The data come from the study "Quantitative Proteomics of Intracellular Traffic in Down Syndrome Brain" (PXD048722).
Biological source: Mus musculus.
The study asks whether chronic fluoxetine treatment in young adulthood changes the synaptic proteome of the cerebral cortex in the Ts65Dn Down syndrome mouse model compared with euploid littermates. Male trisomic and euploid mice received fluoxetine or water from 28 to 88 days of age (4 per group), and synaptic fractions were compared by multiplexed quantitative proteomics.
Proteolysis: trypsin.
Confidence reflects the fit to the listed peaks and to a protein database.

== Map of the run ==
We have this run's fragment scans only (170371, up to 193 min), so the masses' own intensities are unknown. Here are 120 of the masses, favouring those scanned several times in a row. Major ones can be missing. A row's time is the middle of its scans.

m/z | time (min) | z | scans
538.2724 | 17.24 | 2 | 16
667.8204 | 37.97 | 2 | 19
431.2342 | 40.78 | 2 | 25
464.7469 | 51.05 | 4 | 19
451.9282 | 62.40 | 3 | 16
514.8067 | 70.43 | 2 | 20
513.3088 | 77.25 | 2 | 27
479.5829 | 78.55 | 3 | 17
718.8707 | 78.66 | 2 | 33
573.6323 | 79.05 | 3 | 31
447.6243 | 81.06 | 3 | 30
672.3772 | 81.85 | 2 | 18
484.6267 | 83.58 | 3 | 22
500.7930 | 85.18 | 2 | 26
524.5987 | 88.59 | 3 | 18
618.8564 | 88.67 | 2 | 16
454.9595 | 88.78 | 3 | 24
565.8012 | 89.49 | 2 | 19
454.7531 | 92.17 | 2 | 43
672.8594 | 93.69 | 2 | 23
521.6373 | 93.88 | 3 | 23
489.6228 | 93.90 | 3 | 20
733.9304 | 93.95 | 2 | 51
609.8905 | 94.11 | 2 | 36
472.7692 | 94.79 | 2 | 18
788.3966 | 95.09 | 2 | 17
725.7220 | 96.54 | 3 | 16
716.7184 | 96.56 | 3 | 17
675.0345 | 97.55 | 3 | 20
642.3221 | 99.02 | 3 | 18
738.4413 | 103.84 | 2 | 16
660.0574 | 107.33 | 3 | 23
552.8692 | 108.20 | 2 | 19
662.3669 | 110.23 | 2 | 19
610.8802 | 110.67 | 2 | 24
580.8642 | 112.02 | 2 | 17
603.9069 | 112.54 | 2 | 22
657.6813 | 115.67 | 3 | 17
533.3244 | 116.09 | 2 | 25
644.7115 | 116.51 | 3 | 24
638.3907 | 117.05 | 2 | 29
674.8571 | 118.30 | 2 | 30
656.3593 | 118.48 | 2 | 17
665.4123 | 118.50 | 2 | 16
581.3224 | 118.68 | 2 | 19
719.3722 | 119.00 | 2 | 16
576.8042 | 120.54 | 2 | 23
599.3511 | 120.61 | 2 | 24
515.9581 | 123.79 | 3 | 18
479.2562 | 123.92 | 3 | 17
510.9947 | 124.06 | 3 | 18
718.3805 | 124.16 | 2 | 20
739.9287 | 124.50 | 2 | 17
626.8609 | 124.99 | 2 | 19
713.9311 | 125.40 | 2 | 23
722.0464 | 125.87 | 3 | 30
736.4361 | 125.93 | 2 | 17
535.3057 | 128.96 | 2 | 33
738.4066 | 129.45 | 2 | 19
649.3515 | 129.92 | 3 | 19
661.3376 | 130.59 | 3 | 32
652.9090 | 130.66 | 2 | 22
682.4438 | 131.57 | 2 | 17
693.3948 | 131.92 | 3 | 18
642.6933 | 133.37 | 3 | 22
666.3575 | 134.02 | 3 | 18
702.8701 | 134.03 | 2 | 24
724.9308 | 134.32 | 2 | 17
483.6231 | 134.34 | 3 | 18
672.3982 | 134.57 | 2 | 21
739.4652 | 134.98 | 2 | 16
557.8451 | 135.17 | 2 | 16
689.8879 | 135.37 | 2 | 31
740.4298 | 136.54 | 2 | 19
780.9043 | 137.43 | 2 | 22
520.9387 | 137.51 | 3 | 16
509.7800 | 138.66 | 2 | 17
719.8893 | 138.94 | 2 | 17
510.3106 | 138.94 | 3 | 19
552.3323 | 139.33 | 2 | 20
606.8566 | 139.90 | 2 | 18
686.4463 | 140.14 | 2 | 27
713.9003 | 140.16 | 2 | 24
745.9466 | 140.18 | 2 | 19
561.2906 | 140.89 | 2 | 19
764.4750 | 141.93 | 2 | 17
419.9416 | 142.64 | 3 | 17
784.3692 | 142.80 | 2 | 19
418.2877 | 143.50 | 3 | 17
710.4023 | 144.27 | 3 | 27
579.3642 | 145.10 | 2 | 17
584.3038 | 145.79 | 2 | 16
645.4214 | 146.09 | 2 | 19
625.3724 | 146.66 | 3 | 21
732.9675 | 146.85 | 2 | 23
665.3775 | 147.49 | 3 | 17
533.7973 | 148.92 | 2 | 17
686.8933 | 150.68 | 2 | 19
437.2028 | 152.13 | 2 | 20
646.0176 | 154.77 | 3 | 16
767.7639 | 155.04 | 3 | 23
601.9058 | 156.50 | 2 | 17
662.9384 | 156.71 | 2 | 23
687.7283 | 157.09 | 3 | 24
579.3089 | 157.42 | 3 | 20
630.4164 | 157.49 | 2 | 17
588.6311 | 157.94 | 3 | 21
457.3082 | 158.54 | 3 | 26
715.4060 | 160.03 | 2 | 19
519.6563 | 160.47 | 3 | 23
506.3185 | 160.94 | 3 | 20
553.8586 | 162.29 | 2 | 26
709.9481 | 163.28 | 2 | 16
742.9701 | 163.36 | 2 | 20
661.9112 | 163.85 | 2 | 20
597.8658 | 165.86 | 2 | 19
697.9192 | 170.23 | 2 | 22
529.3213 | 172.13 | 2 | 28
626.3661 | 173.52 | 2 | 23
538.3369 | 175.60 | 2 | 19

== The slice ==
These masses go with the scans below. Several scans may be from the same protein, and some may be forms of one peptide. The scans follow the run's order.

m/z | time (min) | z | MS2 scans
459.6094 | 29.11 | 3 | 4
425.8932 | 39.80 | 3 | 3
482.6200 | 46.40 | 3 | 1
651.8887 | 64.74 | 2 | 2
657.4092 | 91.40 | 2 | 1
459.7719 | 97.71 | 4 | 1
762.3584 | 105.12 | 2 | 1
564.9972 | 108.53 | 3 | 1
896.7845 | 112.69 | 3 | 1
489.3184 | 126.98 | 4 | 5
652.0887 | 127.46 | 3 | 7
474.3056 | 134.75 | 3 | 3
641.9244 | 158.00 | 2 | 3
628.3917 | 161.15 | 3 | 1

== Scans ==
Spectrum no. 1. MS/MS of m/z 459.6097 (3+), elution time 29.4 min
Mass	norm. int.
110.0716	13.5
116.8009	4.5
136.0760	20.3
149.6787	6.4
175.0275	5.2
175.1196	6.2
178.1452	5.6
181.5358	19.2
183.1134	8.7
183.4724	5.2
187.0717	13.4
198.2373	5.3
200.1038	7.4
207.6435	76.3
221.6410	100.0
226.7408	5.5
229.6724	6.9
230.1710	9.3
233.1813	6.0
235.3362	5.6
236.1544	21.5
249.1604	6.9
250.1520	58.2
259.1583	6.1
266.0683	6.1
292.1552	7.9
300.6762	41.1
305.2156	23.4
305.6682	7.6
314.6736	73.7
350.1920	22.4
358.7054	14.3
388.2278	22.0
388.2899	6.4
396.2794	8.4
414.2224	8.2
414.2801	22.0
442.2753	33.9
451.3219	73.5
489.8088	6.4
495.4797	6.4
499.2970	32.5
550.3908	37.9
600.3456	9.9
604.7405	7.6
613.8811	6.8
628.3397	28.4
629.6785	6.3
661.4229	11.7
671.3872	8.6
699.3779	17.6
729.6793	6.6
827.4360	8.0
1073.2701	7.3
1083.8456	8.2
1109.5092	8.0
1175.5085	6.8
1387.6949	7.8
Top hit: [+304.2071]-HGEAQVK[+304.2071]
How sure: very high
Protein: Phosphoglycerate mutase 1 (Pgam1, Q9DBJ1)
Fragment annotation:
ion	m/z
y1	451.32
y2	550.39
b1	442.28
b1++	221.64
b2	499.30
b2++	250.15
b3	628.34
b3++	314.67
b4	699.38
b4++	350.19
b5	827.44
b5++	414.22
y3-NH3	661.42
b3-H2O++	305.67
a1	414.28
a3	600.35
a4	671.39
internal GE	187.07
internal AQ	200.10
imm. H	110.07
cleaved tag	305.22

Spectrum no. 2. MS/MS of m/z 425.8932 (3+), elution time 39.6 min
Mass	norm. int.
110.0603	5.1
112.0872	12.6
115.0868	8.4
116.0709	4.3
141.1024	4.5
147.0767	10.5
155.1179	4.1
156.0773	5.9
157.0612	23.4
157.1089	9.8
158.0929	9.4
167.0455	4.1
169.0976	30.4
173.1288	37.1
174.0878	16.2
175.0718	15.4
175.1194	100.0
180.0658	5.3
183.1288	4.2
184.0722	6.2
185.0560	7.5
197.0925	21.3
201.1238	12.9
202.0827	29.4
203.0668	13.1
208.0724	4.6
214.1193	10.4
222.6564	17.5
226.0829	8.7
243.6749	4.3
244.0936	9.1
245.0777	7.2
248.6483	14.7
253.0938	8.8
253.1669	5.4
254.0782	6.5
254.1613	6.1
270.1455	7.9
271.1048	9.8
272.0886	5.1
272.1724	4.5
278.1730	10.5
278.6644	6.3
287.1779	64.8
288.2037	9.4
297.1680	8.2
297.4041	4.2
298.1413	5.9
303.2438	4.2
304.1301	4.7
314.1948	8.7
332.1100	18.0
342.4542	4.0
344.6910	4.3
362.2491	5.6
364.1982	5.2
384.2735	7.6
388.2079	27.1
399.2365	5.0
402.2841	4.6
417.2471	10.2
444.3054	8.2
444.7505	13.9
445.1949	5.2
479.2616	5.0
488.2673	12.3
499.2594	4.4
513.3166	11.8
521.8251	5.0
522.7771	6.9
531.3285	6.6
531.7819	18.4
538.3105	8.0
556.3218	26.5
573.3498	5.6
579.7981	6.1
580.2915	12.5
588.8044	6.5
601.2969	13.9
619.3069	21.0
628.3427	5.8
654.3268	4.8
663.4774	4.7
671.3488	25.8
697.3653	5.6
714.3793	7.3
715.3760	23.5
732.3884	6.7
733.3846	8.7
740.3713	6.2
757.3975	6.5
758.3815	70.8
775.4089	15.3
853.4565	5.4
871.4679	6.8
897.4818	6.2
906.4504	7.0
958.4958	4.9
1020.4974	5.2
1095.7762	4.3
Top hit: none found

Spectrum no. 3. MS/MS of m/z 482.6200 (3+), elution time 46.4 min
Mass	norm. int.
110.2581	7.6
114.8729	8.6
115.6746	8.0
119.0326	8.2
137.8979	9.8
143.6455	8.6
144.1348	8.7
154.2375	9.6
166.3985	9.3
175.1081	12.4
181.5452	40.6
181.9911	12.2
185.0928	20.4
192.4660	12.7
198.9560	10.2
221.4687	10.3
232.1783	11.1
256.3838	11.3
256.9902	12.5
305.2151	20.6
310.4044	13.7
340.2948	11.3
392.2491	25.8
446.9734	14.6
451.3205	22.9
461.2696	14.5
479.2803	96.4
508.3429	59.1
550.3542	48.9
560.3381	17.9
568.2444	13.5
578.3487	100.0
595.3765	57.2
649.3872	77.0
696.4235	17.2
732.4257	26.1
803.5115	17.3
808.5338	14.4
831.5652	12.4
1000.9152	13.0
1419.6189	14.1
Top hit: [+304.2071]-SSVATTSGK[+304.2071]
How sure: very high
Protein: Ubiquitin-associated protein 2-like (Ubap2l, Q80X50)
Fragment annotation:
ion	m/z
y1	451.32
y2	508.34
y3	595.38
y4	696.42
b1	392.25
b2	479.28
b3	578.35
b4	649.39
b2-H2O	461.27
b3-H2O	560.34
b5-H2O	732.43
a3	550.35
cleaved tag	305.22

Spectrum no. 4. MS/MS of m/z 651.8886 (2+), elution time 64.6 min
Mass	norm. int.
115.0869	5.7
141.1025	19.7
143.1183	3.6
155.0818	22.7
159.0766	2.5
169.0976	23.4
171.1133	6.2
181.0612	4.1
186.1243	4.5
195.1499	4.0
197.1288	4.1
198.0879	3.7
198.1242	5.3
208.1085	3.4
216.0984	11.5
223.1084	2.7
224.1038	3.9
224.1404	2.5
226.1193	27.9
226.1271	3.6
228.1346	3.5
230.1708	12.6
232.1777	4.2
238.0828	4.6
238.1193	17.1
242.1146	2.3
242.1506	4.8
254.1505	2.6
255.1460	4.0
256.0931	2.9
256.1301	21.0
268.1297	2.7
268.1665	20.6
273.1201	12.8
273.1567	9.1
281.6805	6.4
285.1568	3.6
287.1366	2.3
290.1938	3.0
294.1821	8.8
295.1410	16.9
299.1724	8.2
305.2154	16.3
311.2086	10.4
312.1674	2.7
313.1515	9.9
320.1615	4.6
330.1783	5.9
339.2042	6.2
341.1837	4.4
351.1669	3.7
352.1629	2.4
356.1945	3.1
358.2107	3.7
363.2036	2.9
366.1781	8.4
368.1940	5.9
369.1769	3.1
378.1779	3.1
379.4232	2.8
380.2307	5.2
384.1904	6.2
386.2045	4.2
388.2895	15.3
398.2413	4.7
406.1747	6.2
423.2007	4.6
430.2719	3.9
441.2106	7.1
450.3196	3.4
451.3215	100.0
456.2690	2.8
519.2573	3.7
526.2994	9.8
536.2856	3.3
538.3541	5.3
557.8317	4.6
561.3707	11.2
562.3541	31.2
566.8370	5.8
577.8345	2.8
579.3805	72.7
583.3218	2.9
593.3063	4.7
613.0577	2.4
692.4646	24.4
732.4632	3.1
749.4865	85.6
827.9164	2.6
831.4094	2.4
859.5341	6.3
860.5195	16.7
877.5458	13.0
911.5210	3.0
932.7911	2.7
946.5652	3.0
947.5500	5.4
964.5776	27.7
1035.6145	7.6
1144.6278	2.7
Top hit: IGPASQGLQK[+304.2071]
How sure: very high
Protein: Carbonic anhydrase 2 (Ca2, P00920)
Fragment annotation:
ion	m/z
y1	451.32
y2	579.38
y3	692.46
y4	749.49
y5	877.55
y6	964.58
y7	1035.61
y8++	566.84
b2	171.11
b3	268.17
b4	339.20
y2-H2O	561.37
y2-NH3	562.35
y4-NH3	732.46
y5-NH3	860.52
y6-H2O	946.57
y6-NH3	947.55
y8-H2O++	557.83
b6-H2O	536.29
b7-H2O	593.31
a2	143.12
a4	311.21
internal PA-CO	141.10
internal GP	155.08
internal AS	159.08
internal PA	169.10
internal SQ-H2O	198.09
internal SQ	216.10
internal GPA	226.12
internal PAS-H2O	238.12
internal LQ	242.15
internal PAS	256.13
internal SQG	273.12
internal ASQ	287.14
internal QGL	299.17
internal GPAS	313.15
internal PASQ	384.19
internal SQGL	386.20
internal PASQG	441.21
cleaved tag	305.22

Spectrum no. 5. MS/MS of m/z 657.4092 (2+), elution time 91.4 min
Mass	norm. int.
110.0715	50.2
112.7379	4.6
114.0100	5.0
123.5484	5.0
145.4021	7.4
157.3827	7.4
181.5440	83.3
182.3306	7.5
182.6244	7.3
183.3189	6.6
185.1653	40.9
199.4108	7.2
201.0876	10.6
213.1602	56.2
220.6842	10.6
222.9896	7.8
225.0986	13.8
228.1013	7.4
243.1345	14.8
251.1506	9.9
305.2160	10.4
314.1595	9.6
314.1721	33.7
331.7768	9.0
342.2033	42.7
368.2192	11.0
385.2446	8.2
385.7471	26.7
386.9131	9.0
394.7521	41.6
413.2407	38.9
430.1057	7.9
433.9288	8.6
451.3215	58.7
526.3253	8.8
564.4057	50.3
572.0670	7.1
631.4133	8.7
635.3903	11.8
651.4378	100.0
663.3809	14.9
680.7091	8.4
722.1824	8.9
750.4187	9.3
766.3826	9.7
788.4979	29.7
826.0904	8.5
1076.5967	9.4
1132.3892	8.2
Top hit: VLEALHSIK[+304.2071]
How sure: very high
Protein: Carbonic anhydrase 2 (Ca2, P00920)
Fragment annotation:
ion	m/z
y1	451.32
y2	564.41
y3	651.44
y4	788.50
y4++	394.75
b2	213.16
b3	342.20
b4	413.24
b5	526.33
b6	663.38
b7	750.42
y4-H2O++	385.75
a2	185.17
a4	385.24
a6	635.39
internal EA	201.09
internal HS	225.10
internal LE	243.13
internal LH	251.15
internal LEA	314.17
imm. H	110.07
cleaved tag	305.22

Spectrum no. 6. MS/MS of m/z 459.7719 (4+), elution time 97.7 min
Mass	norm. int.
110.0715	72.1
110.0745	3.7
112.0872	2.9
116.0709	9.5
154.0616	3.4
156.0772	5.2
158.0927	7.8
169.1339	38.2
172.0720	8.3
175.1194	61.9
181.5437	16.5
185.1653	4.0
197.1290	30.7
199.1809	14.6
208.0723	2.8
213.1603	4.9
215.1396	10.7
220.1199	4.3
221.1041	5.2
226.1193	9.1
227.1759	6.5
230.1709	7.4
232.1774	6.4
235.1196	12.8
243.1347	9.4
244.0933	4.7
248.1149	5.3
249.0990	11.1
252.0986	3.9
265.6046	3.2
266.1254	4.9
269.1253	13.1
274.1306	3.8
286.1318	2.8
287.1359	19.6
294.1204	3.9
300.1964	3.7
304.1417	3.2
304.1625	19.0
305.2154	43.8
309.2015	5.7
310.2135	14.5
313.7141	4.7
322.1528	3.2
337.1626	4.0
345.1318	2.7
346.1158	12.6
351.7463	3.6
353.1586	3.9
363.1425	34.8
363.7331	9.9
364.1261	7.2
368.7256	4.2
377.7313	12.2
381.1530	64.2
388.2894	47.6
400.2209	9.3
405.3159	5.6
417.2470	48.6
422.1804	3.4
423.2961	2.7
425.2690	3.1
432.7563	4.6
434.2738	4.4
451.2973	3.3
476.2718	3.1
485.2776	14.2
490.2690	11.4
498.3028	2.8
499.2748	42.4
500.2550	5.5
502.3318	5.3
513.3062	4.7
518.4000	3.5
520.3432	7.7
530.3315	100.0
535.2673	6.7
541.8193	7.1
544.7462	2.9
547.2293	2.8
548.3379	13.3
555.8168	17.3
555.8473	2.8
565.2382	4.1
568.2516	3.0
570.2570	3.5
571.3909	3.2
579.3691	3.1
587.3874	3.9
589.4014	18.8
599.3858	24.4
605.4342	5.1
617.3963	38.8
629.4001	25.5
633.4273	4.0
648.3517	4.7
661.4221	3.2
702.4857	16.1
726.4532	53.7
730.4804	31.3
Top hit: DQHPSK[+304.2071]IPVIIER
How sure: very high
Protein: Microtubule-associated protein 1 light chain 3 alpha (Map1lc3a, Q91VR7)
Fragment annotation:
ion	m/z
y1	175.12
y2	304.16
y3	417.25
y4	530.33
y5	629.40
y6	726.45
y6++	363.73
b2	244.09
b3	381.15
b5	565.24
b6++	499.27
b7++	555.82
y1-NH3	158.09
y2-NH3	287.14
y3-NH3	400.22
y4-NH3	513.31
b3-H2O	363.14
b3-NH3	364.13
b5-H2O	547.23
b6-H2O++	490.27
a3	353.16
internal PV-CO	169.13
internal VI-CO	185.17
internal PV	197.13
internal II-CO	199.18
internal VI	213.16
internal IE-CO	215.14
internal II	227.18
internal HP	235.12
internal IE	243.13
internal QH	266.13
internal HPS-H2O	304.14
internal IPV	310.21
internal HPS	322.15
internal IPVI	423.30
internal SK[+304.2071]-H2O	502.33
internal SK[+304.2071]	520.34
internal PSK[+304.2071]-H2O	599.39
internal PSK[+304.2071]	617.40
internal SK[+304.2071]I	633.43
internal PSK[+304.2071]I	730.48
imm. H	110.07
imm. R-NH3	112.09
cleaved tag	305.22

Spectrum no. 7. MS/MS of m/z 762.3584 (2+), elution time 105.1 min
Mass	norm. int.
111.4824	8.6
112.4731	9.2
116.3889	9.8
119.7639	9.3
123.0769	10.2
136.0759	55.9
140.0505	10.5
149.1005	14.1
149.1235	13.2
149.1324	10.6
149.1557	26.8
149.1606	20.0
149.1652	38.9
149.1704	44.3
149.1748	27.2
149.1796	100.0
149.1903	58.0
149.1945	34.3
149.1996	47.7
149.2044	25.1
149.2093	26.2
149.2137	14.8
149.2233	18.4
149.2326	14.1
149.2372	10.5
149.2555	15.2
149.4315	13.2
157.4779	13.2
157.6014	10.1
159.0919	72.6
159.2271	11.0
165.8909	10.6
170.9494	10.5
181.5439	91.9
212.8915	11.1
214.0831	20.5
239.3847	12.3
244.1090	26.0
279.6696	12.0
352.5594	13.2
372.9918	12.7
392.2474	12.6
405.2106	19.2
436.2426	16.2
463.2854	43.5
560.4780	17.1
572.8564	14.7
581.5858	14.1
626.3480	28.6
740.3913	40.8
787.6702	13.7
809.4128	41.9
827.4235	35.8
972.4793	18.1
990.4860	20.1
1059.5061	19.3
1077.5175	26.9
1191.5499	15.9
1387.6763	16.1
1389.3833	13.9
Top hit: [+304.2071]-SAYNSYSWGAN
How sure: very high
Protein: Ubiquitin-associated protein 2-like (Ubap2l, Q80X50)
Fragment annotation:
ion	m/z
b1	392.25
b2	463.29
b3	626.35
b4	740.39
b5	827.42
b6	990.49
b7	1077.52
b5-H2O	809.41
b6-H2O	972.48
b7-H2O	1059.51
imm. Y	136.08
imm. W	159.09

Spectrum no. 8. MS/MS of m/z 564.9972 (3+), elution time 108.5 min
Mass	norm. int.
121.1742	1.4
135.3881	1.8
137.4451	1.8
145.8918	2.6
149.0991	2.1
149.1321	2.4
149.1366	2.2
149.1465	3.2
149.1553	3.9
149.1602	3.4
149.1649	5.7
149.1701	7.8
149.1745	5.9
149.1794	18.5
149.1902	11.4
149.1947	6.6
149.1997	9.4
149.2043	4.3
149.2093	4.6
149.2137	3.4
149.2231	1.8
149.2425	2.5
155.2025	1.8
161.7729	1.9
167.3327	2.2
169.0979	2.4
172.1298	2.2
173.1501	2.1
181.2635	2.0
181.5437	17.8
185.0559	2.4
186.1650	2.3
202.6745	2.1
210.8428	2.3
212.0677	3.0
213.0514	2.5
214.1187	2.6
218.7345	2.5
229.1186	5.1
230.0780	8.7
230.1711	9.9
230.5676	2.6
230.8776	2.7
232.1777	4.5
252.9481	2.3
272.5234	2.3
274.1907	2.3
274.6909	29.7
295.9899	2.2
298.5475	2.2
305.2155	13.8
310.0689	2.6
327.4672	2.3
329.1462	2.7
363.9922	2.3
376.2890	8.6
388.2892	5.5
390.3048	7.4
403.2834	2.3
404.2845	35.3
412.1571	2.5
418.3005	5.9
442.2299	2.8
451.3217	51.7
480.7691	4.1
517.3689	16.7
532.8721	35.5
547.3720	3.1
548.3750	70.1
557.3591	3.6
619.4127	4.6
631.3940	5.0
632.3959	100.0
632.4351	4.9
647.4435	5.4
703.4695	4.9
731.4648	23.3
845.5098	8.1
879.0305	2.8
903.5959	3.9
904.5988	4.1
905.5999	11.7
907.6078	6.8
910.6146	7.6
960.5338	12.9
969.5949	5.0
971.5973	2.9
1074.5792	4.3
Top hit: [+304.2071]-VLDVNDNAPK[+304.2071]
How sure: very high
Protein: Cadherin-11 (Cdh11, P55288) (or a close relative)
Fragment annotation:
ion	m/z
y1	451.32
y2	548.38
y2++	274.69
y3	619.41
b1	404.28
b2	517.37
b3	632.40
b4	731.46
b5	845.51
b6	960.53
b7	1074.58
a1	376.29
a4	703.47
internal AP	169.10
internal VN	214.12
internal LD	229.12
internal ND	230.08
internal DVN	329.15
internal LDVN	442.23
cleaved tag	305.22

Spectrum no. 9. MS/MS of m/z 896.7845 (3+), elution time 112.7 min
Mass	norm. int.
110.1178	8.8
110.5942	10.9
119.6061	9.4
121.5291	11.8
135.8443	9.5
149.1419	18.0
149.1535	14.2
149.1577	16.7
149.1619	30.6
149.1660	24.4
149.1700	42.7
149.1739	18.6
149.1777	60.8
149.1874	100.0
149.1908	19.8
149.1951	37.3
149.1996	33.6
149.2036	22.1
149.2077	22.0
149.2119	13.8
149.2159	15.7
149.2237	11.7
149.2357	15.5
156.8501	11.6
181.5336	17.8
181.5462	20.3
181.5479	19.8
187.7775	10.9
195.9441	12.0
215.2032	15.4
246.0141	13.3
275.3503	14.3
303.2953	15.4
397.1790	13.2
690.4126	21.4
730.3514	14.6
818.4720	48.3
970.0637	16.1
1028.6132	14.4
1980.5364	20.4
Top hit: [+304.2071]-ALSNQPIVTVSADDQDDTANGPR
How sure: low
Protein: Cadherin-11 (Cdh11, P55288), if the peptide is right
Fragment annotation:
ion	m/z
y7	730.35
b4	690.41
b5	818.47
b7	1028.61

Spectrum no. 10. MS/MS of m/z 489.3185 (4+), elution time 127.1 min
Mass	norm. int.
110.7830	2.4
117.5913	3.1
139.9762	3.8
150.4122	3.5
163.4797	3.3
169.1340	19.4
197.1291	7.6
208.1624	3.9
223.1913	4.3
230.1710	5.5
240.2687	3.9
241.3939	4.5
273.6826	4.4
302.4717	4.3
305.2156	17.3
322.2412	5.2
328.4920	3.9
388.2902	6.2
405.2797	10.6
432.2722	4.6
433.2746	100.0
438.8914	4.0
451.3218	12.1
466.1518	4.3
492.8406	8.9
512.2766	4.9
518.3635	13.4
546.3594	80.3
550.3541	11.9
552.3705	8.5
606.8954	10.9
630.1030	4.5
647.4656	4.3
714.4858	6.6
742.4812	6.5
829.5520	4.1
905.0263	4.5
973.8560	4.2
Top hit: [+304.2071]-QLPVLDK[+304.2071]TK[+304.2071]
How sure: very high
Protein: Microtubule-associated protein 1 light chain 3 alpha (Map1lc3a, Q91VR7) (or a close relative)
Fragment annotation:
ion	m/z
y1	451.32
y2	552.37
y3++	492.84
y4++	550.35
y5++	606.90
b1	433.27
b2	546.36
b4	742.48
a1	405.28
a2	518.36
a4	714.49
internal PV-CO	169.13
internal PV	197.13
cleaved tag	305.22

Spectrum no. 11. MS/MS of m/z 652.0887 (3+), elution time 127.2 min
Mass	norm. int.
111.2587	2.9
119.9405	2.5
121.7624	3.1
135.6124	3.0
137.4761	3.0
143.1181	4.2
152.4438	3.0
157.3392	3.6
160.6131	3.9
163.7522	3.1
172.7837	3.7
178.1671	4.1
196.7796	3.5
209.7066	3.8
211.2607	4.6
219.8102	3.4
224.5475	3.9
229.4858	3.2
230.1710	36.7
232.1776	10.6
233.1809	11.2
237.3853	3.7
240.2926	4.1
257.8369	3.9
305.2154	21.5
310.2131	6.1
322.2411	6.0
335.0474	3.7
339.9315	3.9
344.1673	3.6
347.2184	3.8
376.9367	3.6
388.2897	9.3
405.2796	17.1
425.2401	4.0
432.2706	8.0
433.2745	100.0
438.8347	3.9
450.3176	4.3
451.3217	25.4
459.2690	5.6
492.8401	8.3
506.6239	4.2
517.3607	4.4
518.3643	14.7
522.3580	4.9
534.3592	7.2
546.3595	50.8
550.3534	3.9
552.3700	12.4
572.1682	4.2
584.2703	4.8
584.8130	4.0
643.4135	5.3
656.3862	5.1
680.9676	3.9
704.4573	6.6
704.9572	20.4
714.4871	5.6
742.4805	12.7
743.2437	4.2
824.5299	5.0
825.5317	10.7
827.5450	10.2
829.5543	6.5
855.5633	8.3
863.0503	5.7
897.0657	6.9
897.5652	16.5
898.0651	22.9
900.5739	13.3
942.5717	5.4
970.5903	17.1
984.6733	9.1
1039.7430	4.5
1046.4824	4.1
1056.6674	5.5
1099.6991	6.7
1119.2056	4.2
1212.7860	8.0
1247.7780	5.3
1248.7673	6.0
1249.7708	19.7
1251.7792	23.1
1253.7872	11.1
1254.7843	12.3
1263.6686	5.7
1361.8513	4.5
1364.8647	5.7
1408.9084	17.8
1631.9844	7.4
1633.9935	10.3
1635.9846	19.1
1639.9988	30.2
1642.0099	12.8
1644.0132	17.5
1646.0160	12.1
The same neutral mass as scan 10, at another charge and at about the same time. The peaks in common include that scan's b1, b2, b4, y1, y2, y3++ and y4++.
Top hit: [+304.2071]-QLPVLDK[+304.2071]TK[+304.2071]
How sure: very high
Protein: Microtubule-associated protein 1 light chain 3 alpha (Map1lc3a, Q91VR7) (or a close relative)
Fragment annotation:
ion	m/z
y1	451.32
y2	552.37
y3	984.67
y3++	492.84
y4	1099.70
y4++	550.35
y5	1212.79
y7	1408.91
y7++	704.96
b1	433.27
b2	546.36
b3	643.41
b4	742.48
b5	855.56
b6	970.59
y2-H2O	534.36
a1	405.28
a2	518.36
a4	714.49
internal LPV	310.21
internal PVLD	425.24
cleaved tag	305.22

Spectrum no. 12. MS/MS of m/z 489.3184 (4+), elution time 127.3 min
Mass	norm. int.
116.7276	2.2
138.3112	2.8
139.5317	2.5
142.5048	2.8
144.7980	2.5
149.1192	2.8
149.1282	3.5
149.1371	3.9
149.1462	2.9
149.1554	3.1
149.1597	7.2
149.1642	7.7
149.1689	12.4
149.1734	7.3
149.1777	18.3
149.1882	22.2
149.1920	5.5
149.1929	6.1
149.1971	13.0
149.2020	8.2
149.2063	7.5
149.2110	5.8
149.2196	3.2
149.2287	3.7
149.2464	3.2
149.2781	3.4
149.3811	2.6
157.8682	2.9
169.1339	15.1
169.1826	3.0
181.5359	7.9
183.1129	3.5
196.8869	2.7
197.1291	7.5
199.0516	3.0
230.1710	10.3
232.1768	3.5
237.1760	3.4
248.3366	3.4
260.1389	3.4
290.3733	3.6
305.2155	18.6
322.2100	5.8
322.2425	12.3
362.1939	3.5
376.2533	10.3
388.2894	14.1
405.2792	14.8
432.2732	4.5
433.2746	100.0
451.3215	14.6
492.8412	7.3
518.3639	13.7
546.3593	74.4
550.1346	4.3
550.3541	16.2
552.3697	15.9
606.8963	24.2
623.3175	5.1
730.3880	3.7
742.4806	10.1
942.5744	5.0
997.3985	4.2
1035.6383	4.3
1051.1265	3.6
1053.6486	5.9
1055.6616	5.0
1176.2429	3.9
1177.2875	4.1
The same neutral mass as scan 11, at another charge and at about the same time. Recurring here: scan 11's b1, b2, b4, y1, y2, y3++ and y4++.
Top hit: [+304.2071]-QLPVLDK[+304.2071]TK[+304.2071]
How sure: very high
Protein: Microtubule-associated protein 1 light chain 3 alpha (Map1lc3a, Q91VR7) (or a close relative)
Fragment annotation:
ion	m/z
y1	451.32
y2	552.37
y3++	492.84
y4++	550.35
y5++	606.90
b1	433.27
b2	546.36
b4	742.48
a1	405.28
a2	518.36
internal PV-CO	169.13
internal PV	197.13
cleaved tag	305.22

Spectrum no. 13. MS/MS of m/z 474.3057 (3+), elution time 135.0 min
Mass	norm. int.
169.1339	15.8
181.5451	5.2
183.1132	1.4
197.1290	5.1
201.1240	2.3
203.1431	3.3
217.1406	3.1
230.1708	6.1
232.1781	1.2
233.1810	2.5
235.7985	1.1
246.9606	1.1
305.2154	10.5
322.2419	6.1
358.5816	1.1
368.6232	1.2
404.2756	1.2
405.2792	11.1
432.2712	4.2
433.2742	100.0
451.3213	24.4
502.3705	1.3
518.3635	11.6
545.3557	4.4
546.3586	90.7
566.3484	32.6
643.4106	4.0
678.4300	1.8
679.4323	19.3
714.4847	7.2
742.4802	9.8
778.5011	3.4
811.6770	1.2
Relative to scan 11, this peptide measures about 533.35 Da lighter. The peaks in common include scan 11's b1, b2, b3, b4 and y1. Shifted by that mass: that scan's y4 to 566.35 (y2 here), y5 to 679.43 (y3 here).
Top hit: [+304.2071]-QLPVLDK[+304.2071]
How sure: very high
Protein: Microtubule-associated protein 1 light chain 3 alpha (Map1lc3a, Q91VR7) (or a close relative)
Fragment annotation:
ion	m/z
y1	451.32
y2	566.35
y3	679.43
y4	778.50
b1	433.27
b2	546.36
b3	643.41
b4	742.48
a1	405.28
a2	518.36
a4	714.48
internal PV-CO	169.13
internal PV	197.13
cleaved tag	305.22

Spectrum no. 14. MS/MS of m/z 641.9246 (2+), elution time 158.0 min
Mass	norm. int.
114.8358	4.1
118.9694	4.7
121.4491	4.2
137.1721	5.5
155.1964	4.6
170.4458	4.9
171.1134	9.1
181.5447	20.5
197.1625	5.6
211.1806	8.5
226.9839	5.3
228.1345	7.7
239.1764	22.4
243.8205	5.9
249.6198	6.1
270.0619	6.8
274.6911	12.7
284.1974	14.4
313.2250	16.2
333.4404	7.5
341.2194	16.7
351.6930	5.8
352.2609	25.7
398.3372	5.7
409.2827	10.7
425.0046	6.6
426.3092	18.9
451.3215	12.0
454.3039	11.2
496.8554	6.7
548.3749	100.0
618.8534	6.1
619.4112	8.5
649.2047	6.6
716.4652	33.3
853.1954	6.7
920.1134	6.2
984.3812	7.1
Top hit: LGLLGLPAPK[+304.2071]
How sure: very high
Protein: Cell division cycle 5-like protein (Cdc5l, Q6A068)
Fragment annotation:
ion	m/z
y1	451.32
y2	548.37
y3	619.41
y4	716.47
b2	171.11
b3	284.20
b5	454.30
a5	426.31
internal GLLG	341.22

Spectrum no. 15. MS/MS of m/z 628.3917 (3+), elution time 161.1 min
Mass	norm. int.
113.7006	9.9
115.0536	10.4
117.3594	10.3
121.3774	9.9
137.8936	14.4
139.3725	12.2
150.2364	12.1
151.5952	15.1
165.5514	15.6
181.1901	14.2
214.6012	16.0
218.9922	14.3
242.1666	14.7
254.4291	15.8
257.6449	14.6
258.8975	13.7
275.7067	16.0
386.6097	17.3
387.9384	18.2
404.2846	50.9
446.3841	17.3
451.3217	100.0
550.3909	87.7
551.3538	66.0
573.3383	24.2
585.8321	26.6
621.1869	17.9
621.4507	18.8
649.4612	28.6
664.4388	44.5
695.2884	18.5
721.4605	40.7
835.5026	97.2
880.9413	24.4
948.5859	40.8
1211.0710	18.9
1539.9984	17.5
Top hit: [+304.2071]-VFIGNLNTAVVK[+304.2071]
How sure: very high
Protein: RNA-binding protein Raly (Raly, Q64012)
Fragment annotation:
ion	m/z
y1	451.32
y2	550.39
y3	649.46
b1	404.28
b2	551.35
b3	664.44
b4	721.46
b5	835.50
b6	948.59

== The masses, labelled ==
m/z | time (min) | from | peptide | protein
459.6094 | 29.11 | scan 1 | [+304.2071]-HGEAQVK[+304.2071] | Pgam1
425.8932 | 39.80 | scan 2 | unassigned | -
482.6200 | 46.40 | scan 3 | [+304.2071]-SSVATTSGK[+304.2071] | Ubap2l
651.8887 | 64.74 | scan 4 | IGPASQGLQK[+304.2071] | Ca2
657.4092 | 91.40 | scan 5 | VLEALHSIK[+304.2071] | Ca2
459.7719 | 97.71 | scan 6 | DQHPSK[+304.2071]IPVIIER | Map1lc3a
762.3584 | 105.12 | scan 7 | [+304.2071]-SAYNSYSWGAN | Ubap2l
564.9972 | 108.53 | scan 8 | [+304.2071]-VLDVNDNAPK[+304.2071] | Cdh11 (or a close relative)
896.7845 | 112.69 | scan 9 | [+304.2071]-ALSNQPIVTVSADDQDDTANGPR (uncertain) | Cdh11, if the peptide is right
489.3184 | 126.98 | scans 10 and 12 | [+304.2071]-QLPVLDK[+304.2071]TK[+304.2071] | Map1lc3a (or a close relative)
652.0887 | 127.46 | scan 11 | [+304.2071]-QLPVLDK[+304.2071]TK[+304.2071] | Map1lc3a (or a close relative)
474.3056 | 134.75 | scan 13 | [+304.2071]-QLPVLDK[+304.2071] | Map1lc3a (or a close relative)
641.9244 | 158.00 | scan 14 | LGLLGLPAPK[+304.2071] | Cdc5l
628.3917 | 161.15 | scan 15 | [+304.2071]-VFIGNLNTAVVK[+304.2071] | Raly

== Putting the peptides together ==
- Scans 3 and 7: 2 peptides of Ubiquitin-associated protein 2-like (Ubap2l, Q80X50). These scans cover residues 798-806 and 1097-1107 of its 1107 residues.
- Scans 4 and 5: 2 peptides of Carbonic anhydrase 2 (Ca2, P00920). These scans cover residues 149-167 of its 260 residues.
- Scans 6, 10, 11, 12 and 13: 3 peptides of Microtubule-associated protein 1 light chain 3 alpha (Map1lc3a, Q91VR7). These scans cover residues 25-37 and 43-51 of its 121 residues. 2 of the peptides could also come from a close relative.